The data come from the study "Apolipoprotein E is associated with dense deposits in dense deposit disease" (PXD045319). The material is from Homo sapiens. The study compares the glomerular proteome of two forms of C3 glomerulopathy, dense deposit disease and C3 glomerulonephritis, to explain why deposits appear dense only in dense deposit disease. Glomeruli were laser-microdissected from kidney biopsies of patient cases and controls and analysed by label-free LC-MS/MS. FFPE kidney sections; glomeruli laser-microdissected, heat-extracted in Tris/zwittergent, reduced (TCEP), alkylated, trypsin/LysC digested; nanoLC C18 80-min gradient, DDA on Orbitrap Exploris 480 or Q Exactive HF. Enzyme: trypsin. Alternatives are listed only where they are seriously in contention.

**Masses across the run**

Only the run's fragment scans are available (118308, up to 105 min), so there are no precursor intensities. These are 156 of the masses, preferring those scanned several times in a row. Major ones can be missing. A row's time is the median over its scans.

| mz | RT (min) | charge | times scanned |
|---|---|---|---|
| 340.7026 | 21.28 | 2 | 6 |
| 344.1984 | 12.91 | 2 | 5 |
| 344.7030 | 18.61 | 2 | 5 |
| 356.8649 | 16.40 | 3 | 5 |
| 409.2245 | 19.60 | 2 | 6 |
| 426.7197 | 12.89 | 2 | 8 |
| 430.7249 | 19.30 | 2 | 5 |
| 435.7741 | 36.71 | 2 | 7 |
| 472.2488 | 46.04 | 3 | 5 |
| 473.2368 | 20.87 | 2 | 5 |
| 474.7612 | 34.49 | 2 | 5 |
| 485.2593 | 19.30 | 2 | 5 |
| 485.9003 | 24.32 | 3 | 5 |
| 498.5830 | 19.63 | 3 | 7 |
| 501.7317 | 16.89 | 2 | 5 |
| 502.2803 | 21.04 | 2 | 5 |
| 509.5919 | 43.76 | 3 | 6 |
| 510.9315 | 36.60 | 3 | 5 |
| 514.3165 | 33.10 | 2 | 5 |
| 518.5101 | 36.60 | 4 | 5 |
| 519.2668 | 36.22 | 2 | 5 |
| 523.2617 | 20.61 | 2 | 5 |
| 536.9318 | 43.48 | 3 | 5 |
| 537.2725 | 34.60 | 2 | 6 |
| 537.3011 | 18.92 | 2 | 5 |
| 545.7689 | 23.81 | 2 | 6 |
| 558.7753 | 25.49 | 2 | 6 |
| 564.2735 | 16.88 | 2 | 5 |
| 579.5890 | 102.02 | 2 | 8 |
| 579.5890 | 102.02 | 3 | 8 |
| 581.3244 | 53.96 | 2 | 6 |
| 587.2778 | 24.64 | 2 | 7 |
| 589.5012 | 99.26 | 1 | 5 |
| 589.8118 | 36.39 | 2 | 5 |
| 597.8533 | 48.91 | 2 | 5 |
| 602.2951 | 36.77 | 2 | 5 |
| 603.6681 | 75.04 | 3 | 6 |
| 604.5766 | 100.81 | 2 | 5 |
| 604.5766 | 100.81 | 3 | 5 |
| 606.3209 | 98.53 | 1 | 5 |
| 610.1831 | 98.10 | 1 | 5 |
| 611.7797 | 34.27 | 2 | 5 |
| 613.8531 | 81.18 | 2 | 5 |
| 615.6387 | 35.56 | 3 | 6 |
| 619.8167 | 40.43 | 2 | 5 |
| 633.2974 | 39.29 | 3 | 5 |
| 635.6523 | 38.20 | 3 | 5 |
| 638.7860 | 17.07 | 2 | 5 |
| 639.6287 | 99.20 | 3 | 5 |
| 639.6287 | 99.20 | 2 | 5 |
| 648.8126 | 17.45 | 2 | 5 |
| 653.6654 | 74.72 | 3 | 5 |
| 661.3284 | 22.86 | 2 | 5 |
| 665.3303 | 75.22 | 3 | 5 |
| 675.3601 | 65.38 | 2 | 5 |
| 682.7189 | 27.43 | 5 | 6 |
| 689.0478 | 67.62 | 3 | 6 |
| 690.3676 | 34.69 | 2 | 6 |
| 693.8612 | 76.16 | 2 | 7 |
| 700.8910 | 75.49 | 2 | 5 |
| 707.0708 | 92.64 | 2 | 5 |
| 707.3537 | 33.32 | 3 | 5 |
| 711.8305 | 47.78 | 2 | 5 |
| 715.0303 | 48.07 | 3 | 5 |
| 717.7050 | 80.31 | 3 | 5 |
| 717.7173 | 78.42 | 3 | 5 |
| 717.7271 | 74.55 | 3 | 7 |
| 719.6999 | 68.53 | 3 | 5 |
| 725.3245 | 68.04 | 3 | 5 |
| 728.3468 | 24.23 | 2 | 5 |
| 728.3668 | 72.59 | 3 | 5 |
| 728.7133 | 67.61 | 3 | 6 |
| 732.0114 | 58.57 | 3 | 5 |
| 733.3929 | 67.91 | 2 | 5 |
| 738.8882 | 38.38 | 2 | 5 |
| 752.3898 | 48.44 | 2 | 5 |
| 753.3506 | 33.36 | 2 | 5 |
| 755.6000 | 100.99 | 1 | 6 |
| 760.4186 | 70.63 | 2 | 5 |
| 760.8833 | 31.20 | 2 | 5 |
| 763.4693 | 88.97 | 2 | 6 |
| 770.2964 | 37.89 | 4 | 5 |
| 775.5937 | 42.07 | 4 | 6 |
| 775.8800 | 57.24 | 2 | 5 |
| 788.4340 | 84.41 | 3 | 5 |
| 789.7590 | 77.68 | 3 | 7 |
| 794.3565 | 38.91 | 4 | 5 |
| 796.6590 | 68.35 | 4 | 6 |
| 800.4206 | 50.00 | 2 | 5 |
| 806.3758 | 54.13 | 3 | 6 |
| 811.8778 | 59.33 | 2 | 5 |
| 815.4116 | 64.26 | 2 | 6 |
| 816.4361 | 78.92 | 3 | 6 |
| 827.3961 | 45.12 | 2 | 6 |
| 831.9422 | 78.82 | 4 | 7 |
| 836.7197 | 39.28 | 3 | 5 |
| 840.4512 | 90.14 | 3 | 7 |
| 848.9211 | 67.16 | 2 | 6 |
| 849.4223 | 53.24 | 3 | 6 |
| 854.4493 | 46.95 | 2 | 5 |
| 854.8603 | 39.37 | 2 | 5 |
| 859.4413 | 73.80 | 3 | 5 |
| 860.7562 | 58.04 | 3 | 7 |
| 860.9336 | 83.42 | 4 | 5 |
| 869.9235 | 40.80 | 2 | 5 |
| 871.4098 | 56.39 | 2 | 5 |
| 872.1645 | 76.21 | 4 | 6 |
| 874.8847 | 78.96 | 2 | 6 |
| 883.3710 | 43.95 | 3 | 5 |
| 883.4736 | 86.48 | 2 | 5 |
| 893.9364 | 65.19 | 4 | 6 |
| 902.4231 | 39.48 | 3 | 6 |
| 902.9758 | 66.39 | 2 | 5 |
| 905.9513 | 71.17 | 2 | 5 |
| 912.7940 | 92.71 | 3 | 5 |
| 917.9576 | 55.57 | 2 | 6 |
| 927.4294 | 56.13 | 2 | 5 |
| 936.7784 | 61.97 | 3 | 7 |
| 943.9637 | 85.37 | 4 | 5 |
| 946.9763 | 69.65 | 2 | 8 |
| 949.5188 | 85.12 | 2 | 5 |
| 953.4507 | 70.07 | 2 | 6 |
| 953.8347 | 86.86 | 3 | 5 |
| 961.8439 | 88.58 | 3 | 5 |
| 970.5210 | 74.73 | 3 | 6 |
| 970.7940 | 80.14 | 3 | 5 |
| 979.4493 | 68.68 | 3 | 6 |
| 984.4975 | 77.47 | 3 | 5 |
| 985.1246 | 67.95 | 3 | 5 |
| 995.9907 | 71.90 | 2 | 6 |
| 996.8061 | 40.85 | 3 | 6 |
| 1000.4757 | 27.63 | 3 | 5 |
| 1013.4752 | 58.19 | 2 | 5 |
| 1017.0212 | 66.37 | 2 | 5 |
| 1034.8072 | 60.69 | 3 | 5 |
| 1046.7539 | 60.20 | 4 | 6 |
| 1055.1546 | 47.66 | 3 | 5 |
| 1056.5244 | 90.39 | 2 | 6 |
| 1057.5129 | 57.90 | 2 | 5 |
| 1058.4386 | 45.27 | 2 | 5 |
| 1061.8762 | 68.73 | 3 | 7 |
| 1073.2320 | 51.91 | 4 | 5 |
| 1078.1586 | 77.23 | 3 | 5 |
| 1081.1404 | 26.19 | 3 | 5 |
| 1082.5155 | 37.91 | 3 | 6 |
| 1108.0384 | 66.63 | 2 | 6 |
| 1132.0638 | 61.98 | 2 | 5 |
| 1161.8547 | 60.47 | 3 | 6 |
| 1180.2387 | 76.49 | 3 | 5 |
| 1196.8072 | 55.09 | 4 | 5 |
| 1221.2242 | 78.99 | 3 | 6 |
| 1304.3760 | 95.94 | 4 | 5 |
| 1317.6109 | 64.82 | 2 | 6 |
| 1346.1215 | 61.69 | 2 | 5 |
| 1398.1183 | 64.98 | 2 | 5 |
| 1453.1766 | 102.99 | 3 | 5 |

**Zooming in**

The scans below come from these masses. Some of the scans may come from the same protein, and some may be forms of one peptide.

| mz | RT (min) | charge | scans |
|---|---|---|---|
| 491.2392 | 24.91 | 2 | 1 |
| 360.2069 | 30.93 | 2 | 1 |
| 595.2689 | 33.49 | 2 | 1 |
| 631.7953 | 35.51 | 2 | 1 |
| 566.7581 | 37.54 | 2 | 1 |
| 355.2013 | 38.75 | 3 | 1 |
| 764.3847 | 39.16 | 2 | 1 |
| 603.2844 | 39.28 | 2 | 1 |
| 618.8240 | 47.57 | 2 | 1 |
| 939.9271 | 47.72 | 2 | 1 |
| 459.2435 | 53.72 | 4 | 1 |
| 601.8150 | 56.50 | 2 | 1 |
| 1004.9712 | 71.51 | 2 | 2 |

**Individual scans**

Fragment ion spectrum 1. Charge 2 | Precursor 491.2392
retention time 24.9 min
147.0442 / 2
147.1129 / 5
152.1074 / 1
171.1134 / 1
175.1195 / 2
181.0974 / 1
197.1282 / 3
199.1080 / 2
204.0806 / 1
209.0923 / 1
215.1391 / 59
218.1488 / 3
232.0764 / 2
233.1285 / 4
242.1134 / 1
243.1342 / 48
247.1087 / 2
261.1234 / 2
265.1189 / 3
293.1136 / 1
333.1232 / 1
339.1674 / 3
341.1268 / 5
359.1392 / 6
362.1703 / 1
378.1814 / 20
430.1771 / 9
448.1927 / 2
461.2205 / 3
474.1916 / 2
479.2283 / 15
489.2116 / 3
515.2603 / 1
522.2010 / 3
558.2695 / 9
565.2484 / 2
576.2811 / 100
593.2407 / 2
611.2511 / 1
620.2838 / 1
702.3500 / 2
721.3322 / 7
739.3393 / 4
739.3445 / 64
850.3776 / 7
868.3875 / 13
Call: LEYPTC(cam)AK, probability 0.99
Ion assignments: 147.1129 = y_1 | 171.1134 = internal PT-CO | 181.0974 = internal PT-H2O | 199.1080 = internal PT | 204.0806 = internal C(cam)A-CO | 215.1391 = a_2 | 218.1488 = y_2 | 232.0764 = internal C(cam)A | 233.1285 = internal YP-CO | 243.1342 = b_2 | 261.1234 = internal YP | 265.1189 = internal EY-CO | 293.1136 = internal EY | 333.1232 = internal TC(cam)A | 341.1268 = internal PTC(cam)-H2O | 359.1392 = internal PTC(cam) | 362.1703 = internal YPT | 378.1814 = y_3 | 430.1771 = internal PTC(cam)A | 461.2205 = y_4-H2O | 479.2283 = y_4 | 522.2010 = internal YPTC(cam) | 558.2695 = y_5-H2O | 576.2811 = y_5 | 721.3322 = y_6-H2O | 739.3445 = y_6 | 850.3776 = y_7-H2O | 868.3875 = y_7

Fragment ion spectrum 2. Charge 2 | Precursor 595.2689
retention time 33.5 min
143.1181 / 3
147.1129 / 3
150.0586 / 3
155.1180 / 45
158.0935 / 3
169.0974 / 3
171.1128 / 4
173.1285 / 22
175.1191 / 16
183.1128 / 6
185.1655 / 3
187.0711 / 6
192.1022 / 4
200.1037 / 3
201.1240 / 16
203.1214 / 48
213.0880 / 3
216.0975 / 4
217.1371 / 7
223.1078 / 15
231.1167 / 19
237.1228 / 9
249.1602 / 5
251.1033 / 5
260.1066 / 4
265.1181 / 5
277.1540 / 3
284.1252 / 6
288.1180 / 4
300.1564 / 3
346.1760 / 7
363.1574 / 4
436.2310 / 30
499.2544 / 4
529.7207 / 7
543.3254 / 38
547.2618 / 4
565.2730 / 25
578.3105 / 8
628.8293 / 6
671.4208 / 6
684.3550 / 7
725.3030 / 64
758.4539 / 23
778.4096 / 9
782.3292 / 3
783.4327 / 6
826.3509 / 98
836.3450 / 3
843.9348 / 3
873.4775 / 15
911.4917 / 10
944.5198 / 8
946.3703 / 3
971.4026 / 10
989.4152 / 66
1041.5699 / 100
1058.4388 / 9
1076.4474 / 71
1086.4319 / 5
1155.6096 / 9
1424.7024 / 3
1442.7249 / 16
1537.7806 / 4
Call: LSYTC(cam)EGGFR, probability 0.99
Ion assignments: 158.0935 = y_1-NH3 | 173.1285 = a_2 | 175.1191 = y_1 | 183.1128 = b_2-H2O | 187.0711 = internal EG | 201.1240 = b_2 | 223.1078 = internal SY-CO | 237.1228 = internal YT-CO | 251.1033 = internal SY | 265.1181 = internal YT | 346.1760 = b_3-H2O | 363.1574 = y_6++ | 436.2310 = y_4 | 529.7207 = y_9-H2O++ | 547.2618 = y_5-H2O | 565.2730 = y_5 | 725.3030 = y_6 | 826.3509 = y_7 | 971.4026 = y_8-H2O | 989.4152 = y_8 | 1058.4388 = y_9-H2O | 1076.4474 = y_9
Further peaks fit a co-eluting peptide: VMLGETNPADSKPGTIR/3 at m/z 595.98, with 231.1167 = b_2 | 543.3254 = y_5 | 671.4208 = y_6 | 758.4539 = y_7 | 873.4775 = y_8 | 944.5198 = y_9 | 1041.5699 = y_10 | 1155.6096 = y_11 | 1442.7249 = y_14

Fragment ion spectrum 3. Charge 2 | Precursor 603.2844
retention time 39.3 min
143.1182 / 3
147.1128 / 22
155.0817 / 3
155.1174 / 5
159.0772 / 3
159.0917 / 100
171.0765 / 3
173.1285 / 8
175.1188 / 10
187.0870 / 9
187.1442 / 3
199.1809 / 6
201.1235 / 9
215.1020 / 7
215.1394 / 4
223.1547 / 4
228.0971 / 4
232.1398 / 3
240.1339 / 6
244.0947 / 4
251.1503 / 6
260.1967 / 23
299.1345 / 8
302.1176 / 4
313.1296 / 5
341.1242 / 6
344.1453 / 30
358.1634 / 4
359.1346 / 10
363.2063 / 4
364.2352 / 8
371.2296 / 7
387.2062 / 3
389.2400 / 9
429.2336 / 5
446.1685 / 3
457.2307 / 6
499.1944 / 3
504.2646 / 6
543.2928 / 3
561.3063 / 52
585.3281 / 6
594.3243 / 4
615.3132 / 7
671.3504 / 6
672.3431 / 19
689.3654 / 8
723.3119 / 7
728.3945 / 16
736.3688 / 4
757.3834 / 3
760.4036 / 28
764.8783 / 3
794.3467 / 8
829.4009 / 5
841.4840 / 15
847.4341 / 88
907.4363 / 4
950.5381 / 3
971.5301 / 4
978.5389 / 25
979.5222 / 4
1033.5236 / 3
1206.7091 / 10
Call: DGWSAQPTCIK, probability 0.99
Ion assignments: 147.1128 = y_1 | 159.0772 = internal SA | 159.0917 = W immonium | 260.1967 = y_2 | 302.1176 = internal PTC | 341.1242 = b_3-H2O | 359.1346 = b_3 | 363.2063 = y_3 | 446.1685 = b_4 | 499.1944 = b_5-H2O | 543.2928 = y_5-H2O | 561.3063 = y_5 | 671.3504 = y_6-H2O | 672.3431 = y_6-NH3 | 689.3654 = y_6 | 760.4036 = y_7 | 847.4341 = y_8 | 1033.5236 = y_9

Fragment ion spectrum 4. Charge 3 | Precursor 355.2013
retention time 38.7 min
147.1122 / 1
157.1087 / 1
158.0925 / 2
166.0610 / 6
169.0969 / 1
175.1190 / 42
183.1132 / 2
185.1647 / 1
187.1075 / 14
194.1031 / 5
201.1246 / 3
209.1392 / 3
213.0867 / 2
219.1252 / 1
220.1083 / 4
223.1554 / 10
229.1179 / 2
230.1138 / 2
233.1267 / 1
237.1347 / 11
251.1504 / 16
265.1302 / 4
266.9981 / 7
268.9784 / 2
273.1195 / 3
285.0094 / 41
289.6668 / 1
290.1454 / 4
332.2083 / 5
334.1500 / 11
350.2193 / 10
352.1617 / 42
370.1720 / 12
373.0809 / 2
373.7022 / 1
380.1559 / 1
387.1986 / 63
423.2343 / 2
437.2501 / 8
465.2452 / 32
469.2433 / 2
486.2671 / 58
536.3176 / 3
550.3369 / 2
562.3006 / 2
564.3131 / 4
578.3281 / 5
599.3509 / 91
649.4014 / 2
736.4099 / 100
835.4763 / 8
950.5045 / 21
Call: IDVHLVPDR, probability 0.99
Ion assignments: 157.1087 = y_1-H2O | 158.0925 = y_1-NH3 | 175.1190 = y_1 | 194.1031 = y_3++ | 201.1246 = a_2 | 209.1392 = internal VH-CO | 213.0867 = internal PD | 223.1554 = internal HL-CO | 229.1179 = b_2 | 233.1267 = b_4++ | 237.1347 = internal VH | 251.1504 = internal HL | 273.1195 = y_2-NH3 | 289.6668 = b_5++ | 290.1454 = y_2 | 350.2193 = internal VHL | 352.1617 = internal DVH | 370.1720 = y_3-NH3 | 387.1986 = y_3 | 437.2501 = a_4 | 465.2452 = b_4 | 469.2433 = y_4-NH3 | 486.2671 = y_4 | 550.3369 = a_5 | 578.3281 = b_5 | 599.3509 = y_5 | 736.4099 = y_6 | 835.4763 = y_7 | 950.5045 = y_8

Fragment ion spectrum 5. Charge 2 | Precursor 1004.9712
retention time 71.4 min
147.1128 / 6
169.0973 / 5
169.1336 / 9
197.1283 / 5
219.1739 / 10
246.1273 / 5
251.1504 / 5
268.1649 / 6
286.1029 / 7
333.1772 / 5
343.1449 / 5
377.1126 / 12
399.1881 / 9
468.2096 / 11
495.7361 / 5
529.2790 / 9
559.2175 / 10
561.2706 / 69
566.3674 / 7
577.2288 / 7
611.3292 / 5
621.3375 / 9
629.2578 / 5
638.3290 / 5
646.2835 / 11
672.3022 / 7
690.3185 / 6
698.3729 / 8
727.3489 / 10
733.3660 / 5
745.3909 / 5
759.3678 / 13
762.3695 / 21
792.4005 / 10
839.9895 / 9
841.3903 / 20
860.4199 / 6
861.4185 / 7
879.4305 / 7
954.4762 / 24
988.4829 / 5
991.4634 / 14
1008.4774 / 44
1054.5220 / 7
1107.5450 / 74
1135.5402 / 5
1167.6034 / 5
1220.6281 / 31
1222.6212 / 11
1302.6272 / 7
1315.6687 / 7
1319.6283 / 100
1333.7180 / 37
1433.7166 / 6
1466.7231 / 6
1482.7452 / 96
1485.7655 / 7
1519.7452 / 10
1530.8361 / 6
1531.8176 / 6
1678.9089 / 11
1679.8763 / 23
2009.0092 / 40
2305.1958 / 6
Call: TDC(cam)LSLPSFENAIPMGEK, probability 0.99
Ion assignments: 147.1128 = y_1 | 333.1772 = y_3 | 377.1126 = b_3 | 559.2175 = b_5-H2O | 561.2706 = y_5 | 577.2288 = b_5 | 646.2835 = internal PSFENA | 672.3022 = b_6-H2O | 690.3185 = b_6 | 745.3909 = y_7 | 988.4829 = y_9 | 1135.5402 = y_10 | 1319.6283 = y_12 | 1519.7452 = y_14

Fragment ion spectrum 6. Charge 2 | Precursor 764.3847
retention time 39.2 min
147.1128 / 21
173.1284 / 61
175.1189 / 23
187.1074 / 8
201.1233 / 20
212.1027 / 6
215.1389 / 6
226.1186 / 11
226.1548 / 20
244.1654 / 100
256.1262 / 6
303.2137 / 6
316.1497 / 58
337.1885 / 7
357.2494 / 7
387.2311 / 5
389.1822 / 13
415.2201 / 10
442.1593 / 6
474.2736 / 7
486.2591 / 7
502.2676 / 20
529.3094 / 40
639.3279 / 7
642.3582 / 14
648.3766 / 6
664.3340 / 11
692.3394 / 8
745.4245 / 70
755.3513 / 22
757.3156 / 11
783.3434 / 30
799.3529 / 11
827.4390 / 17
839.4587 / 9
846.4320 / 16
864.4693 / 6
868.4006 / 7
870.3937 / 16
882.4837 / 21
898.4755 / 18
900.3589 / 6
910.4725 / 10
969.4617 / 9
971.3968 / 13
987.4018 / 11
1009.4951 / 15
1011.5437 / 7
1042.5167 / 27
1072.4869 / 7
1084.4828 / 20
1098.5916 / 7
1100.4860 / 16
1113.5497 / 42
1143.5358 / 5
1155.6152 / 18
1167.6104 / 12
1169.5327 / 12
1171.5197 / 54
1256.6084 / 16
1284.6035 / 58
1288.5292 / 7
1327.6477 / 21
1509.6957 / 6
Call: SIDVAC(cam)HPGYALPK, probability 0.99
Ion assignments: 147.1128 = y_1 | 173.1284 = a_2 | 201.1233 = b_2 | 226.1548 = y_2-H2O | 244.1654 = y_2 | 316.1497 = b_3 | 357.2494 = y_3 | 389.1822 = internal PGYA | 415.2201 = b_4 | 486.2591 = b_5 | 502.2676 = internal PGYAL | 648.3766 = y_6 | 745.4245 = y_7 | 755.3513 = a_7 | 783.3434 = b_7 | 882.4837 = y_8 | 1042.5167 = y_9 | 1072.4869 = a_10 | 1100.4860 = b_10 | 1113.5497 = y_10 | 1171.5197 = b_11 | 1256.6084 = a_12 | 1284.6035 = b_12 | 1327.6477 = y_12

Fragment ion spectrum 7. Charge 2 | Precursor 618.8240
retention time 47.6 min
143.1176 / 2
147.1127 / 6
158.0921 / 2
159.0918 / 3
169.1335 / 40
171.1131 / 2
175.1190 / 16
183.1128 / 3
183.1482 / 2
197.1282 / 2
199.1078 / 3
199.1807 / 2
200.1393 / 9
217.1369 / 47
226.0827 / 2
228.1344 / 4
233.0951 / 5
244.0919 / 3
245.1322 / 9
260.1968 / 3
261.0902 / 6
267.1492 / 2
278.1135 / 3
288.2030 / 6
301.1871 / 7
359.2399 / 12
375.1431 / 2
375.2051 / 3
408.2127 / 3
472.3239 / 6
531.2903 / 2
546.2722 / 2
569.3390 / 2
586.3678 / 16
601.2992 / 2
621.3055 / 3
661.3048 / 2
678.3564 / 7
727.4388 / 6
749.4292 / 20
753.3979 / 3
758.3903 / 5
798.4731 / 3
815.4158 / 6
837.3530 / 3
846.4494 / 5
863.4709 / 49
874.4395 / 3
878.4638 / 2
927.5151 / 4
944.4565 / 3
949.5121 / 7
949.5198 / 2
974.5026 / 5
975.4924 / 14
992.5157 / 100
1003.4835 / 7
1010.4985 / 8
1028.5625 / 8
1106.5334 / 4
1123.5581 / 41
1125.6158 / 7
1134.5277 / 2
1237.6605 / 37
Call: IMENYNIALR, probability 0.99
Ion assignments: 158.0921 = y_1-NH3 | 175.1190 = y_1 | 200.1393 = internal NI-CO | 217.1369 = a_2 | 226.0827 = internal EN-H2O | 228.1344 = internal NI | 233.0951 = internal ME-CO | 244.0919 = internal EN | 245.1322 = b_2 | 261.0902 = internal ME | 278.1135 = internal NY | 288.2030 = y_2 | 359.2399 = y_3 | 472.3239 = y_4 | 569.3390 = y_5-NH3 | 586.3678 = y_5 | 749.4292 = y_6 | 846.4494 = y_7-NH3 | 863.4709 = y_7 | 974.5026 = y_8-H2O | 975.4924 = y_8-NH3 | 992.5157 = y_8 | 1106.5334 = y_9-NH3 | 1123.5581 = y_9

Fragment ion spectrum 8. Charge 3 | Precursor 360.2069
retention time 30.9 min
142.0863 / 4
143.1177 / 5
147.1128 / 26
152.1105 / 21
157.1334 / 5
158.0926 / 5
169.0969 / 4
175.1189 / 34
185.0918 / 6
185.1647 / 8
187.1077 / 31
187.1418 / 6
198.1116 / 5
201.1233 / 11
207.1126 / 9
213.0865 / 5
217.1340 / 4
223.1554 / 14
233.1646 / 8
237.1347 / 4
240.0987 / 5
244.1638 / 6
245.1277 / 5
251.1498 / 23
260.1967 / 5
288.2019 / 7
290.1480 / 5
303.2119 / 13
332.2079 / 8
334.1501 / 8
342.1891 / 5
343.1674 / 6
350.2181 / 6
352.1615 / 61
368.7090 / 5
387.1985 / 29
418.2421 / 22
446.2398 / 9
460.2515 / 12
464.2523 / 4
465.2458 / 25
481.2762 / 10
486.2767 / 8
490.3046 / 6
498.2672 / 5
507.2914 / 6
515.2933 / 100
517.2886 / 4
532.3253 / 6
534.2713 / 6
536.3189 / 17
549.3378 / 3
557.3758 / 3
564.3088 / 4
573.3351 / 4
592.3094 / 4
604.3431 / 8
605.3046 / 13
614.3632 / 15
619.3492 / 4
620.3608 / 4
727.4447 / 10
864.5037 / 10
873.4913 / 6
Call: DVHLVPDRK, probability 0.90
Ion assignments: 147.1128 = y_1 | 152.1105 = y_2++ | 185.0918 = internal PD-CO | 187.1077 = a_2 | 213.0865 = internal PD | 223.1554 = internal HL-CO | 237.1347 = internal VH | 251.1498 = internal HL | 303.2119 = y_2 | 334.1501 = b_3-H2O | 350.2181 = internal VHL | 352.1615 = b_3 | 418.2421 = y_3 | 465.2458 = b_4 | 498.2672 = y_4-NH3 | 515.2933 = y_4 | 536.3189 = a_5 | 564.3088 = b_5 | 614.3632 = y_5 | 727.4447 = y_6 | 864.5037 = y_7

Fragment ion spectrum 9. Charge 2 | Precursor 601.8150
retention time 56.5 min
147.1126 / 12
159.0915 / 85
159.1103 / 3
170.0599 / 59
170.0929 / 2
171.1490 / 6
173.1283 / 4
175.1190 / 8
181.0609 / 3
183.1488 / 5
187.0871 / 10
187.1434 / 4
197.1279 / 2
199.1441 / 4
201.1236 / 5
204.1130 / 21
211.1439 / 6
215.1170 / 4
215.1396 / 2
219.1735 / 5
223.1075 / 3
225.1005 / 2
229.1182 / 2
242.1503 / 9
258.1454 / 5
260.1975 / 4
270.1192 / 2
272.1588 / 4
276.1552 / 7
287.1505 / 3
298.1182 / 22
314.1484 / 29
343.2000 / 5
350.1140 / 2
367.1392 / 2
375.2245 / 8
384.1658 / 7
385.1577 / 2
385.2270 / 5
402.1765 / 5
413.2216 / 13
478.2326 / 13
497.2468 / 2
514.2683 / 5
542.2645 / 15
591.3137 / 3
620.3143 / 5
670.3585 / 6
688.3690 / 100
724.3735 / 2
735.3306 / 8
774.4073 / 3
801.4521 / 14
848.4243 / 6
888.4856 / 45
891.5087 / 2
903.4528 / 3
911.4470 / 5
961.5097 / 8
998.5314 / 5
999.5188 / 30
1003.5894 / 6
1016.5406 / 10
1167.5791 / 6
Call: WQSIPLCVEK, probability 0.99
Ion assignments: 147.1126 = y_1 | 159.0915 = W immonium | 173.1283 = internal SI-CO | 183.1488 = internal IP-CO | 201.1236 = internal SI | 211.1439 = internal IP | 229.1182 = internal VE | 258.1454 = y_2-H2O | 276.1552 = y_2 | 287.1505 = a_2 | 298.1182 = b_2-NH3 | 375.2245 = y_3 | 384.1658 = b_3-H2O | 402.1765 = b_3 | 413.2216 = internal PLCV | 478.2326 = y_4 | 497.2468 = b_4-H2O | 542.2645 = internal PLCVE | 591.3137 = y_5 | 670.3585 = y_6-H2O | 688.3690 = y_6 | 801.4521 = y_7 | 888.4856 = y_8 | 998.5314 = y_9-H2O | 999.5188 = y_9-NH3 | 1016.5406 = y_9

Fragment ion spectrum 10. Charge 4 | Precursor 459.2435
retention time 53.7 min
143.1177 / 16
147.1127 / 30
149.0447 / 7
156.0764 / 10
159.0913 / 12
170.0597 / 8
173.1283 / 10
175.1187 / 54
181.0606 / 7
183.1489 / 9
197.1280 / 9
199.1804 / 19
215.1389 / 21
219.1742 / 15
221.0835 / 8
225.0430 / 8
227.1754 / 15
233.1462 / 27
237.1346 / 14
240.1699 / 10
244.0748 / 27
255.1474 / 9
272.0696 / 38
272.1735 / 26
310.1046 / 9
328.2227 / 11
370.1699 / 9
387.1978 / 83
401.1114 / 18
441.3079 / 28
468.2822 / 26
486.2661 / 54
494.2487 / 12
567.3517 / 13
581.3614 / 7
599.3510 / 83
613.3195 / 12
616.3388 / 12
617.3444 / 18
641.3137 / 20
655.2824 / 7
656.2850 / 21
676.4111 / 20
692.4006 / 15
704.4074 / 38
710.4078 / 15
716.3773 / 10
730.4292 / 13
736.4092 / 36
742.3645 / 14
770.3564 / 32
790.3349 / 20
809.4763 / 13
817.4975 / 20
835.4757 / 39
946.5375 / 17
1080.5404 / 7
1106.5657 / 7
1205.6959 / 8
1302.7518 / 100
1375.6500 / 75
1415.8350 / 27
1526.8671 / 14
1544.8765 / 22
Against scan 4, this peptide measures about 770.36 Da heavier. Recurring here: that scan's y_1, y_3, y_4, y_5, y_6 and y_7.
Call: EC(cam)ELPK(me)IDVHLVPDR, probability 0.80 or EC(cam)ELPKID(me)VHLVPDR, probability 0.05
The fragments leave the site open.
Ion assignments (first sequence): 175.1187 = y_1 | 197.1280 = internal VP | 237.1346 = internal VH | 240.1699 = internal PK(me) | 272.0696 = b_2-H2O | 370.1699 = y_3-NH3 | 387.1978 = y_3 | 401.1114 = b_3-H2O | 468.2822 = internal PK(me)ID | 486.2661 = y_4 | 567.3517 = internal PK(me)IDV | 599.3510 = y_5 | 704.4074 = internal PK(me)IDVH | 736.4092 = y_6 | 835.4757 = y_7 | 1080.5404 = b_9-H2O | 1205.6959 = y_10 | 1302.7518 = y_11 | 1415.8350 = y_12 | 1526.8671 = y_13-H2O | 1544.8765 = y_13

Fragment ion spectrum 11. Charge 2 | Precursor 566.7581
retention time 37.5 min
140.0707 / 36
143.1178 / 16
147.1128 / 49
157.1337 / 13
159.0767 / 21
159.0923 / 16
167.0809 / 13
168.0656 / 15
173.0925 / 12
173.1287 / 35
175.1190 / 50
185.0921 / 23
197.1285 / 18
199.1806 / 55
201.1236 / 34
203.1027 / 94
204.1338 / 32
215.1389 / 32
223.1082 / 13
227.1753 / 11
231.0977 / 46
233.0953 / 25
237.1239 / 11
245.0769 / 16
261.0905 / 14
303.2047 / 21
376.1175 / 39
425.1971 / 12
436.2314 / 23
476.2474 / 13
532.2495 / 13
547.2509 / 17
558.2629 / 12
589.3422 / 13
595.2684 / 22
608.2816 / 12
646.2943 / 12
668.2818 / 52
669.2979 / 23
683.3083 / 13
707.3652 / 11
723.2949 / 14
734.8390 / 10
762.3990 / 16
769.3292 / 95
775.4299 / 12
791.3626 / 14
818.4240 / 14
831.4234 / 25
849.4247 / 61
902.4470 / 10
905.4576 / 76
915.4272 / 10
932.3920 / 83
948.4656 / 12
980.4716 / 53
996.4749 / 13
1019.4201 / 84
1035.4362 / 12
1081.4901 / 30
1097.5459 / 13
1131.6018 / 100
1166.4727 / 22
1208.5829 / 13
Compared with scan 2, the neutral mass is about 57.02 Da lighter. Shared peaks include that scan's b_2, y_1 and y_4. Moved by the same mass: scan 2's y_6 to 668.2818, y_7 to 769.3292, y_8 to 932.3920, y_9 to 1019.4201.
Call: LSYTCEGGFR, probability 0.99
Ion assignments: 173.1287 = a_2 | 175.1190 = y_1 | 201.1236 = b_2 | 436.2314 = y_4 | 668.2818 = y_6 | 769.3292 = y_7 | 932.3920 = y_8 | 1019.4201 = y_9

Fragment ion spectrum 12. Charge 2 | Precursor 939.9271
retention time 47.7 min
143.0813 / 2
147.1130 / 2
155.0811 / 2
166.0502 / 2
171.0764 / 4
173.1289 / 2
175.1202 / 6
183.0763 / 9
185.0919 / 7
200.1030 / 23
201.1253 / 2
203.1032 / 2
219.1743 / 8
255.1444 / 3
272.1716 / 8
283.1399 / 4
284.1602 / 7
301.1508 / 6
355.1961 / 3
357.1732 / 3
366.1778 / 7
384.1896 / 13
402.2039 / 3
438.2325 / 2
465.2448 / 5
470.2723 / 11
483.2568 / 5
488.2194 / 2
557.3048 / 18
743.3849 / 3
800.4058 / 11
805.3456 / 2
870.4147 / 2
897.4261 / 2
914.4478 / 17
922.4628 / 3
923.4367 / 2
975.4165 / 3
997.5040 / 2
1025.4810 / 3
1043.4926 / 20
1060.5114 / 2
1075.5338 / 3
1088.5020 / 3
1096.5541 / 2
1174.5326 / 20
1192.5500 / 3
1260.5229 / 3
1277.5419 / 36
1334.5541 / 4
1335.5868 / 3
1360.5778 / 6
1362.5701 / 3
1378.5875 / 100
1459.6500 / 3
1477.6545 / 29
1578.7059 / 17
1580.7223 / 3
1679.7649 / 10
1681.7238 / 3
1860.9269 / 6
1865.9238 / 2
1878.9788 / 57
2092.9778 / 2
Call: AQTTVTCMENGWSPTPR, probability 0.99
Ion assignments: 173.1289 = internal TV-CO | 175.1202 = y_1 | 183.0763 = b_2-NH3 | 185.0919 = internal SP | 200.1030 = b_2 | 201.1253 = internal TV | 203.1032 = internal TT | 255.1444 = y_2-NH3 | 272.1716 = y_2 | 283.1399 = b_3-H2O | 301.1508 = b_3 | 384.1896 = b_4-H2O | 470.2723 = y_4 | 483.2568 = b_5-H2O | 557.3048 = y_5 | 743.3849 = y_6 | 800.4058 = y_7 | 897.4261 = y_8-NH3 | 914.4478 = y_8 | 1025.4810 = y_9-H2O | 1043.4926 = y_9 | 1174.5326 = y_10 | 1260.5229 = y_11-NH3 | 1277.5419 = y_11 | 1360.5778 = y_12-H2O | 1378.5875 = y_12 | 1459.6500 = y_13-H2O | 1477.6545 = y_13 | 1578.7059 = y_14 | 1679.7649 = y_15

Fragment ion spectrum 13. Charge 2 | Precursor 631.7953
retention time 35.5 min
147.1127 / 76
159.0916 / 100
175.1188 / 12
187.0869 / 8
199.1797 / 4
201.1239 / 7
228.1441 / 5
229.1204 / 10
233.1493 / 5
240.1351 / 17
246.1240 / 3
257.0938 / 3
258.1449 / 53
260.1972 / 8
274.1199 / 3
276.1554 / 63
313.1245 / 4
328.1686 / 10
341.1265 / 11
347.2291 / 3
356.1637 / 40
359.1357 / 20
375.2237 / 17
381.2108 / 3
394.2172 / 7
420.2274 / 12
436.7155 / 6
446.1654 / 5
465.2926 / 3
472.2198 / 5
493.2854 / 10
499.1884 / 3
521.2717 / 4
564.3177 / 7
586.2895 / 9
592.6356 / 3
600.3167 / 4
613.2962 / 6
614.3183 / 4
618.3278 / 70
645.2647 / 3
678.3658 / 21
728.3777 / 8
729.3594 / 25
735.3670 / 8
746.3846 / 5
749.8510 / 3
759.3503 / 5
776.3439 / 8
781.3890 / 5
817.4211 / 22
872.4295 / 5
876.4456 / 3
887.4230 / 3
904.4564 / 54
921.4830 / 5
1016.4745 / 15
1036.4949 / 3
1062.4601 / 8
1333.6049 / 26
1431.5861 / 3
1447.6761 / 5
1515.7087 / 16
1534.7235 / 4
Relative to scan 3, the neutral mass is about 57.02 Da heavier. Recurring here: that scan's b_3, b_4, y_1 and y_2. Moved by the same mass: that scan's y_3 to 420.2274, y_5 to 618.3278, y_6 to 746.3846, y_7 to 817.4211, y_8 to 904.4564.
Call: DGWSAQPTC(cam)IK, probability 0.99
Ion assignments: 147.1127 = y_1 | 159.0916 = W immonium | 246.1240 = internal WS-CO | 260.1972 = y_2 | 274.1199 = internal WS | 341.1265 = b_3-H2O | 359.1357 = b_3 | 420.2274 = y_3 | 446.1654 = b_4 | 472.2198 = internal PTC(cam)I | 499.1884 = b_5-H2O | 521.2717 = y_4 | 600.3167 = y_5-H2O | 618.3278 = y_5 | 645.2647 = b_6 | 728.3777 = y_6-H2O | 729.3594 = y_6-NH3 | 746.3846 = y_6 | 817.4211 = y_7 | 887.4230 = y_8-NH3 | 904.4564 = y_8

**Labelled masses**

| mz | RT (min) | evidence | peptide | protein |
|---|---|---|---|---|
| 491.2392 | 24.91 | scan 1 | LEYPTC(cam)AK | CFH (or a close relative) |
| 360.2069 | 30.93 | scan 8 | DVHLVPDRK | CFH |
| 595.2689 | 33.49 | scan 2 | LSYTC(cam)EGGFR | CFH |
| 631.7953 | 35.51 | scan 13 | DGWSAQPTC(cam)IK | CFH |
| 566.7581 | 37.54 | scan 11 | LSYTCEGGFR | CFH |
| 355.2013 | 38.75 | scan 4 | IDVHLVPDR | CFH |
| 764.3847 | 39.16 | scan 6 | SIDVAC(cam)HPGYALPK | CFH |
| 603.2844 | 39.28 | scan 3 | DGWSAQPTCIK | CFH |
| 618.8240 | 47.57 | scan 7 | IMENYNIALR | CFH (or a close relative) |
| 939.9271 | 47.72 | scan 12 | AQTTVTCMENGWSPTPR | CFH |
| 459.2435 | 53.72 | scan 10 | EC(cam)ELPK(me)IDVHLVPDR (site uncertain) | CFH |
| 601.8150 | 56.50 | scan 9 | WQSIPLCVEK | CFH |
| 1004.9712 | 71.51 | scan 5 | TDC(cam)LSLPSFENAIPMGEK | CFH |

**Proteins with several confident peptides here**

- Scans 1, 2, 3, 4, 5, 6, 7, 8, 9, 10, 11, 12 and 13: 11 peptides of Complement factor H (CFH, P08603). These scans cover residues 411-441, 497-507, 568-583, 858-867, 897-906, 987-1004, 1173-1182 and 1223-1230 of its 1231 residues. 2 of the peptides could also come from a close relative.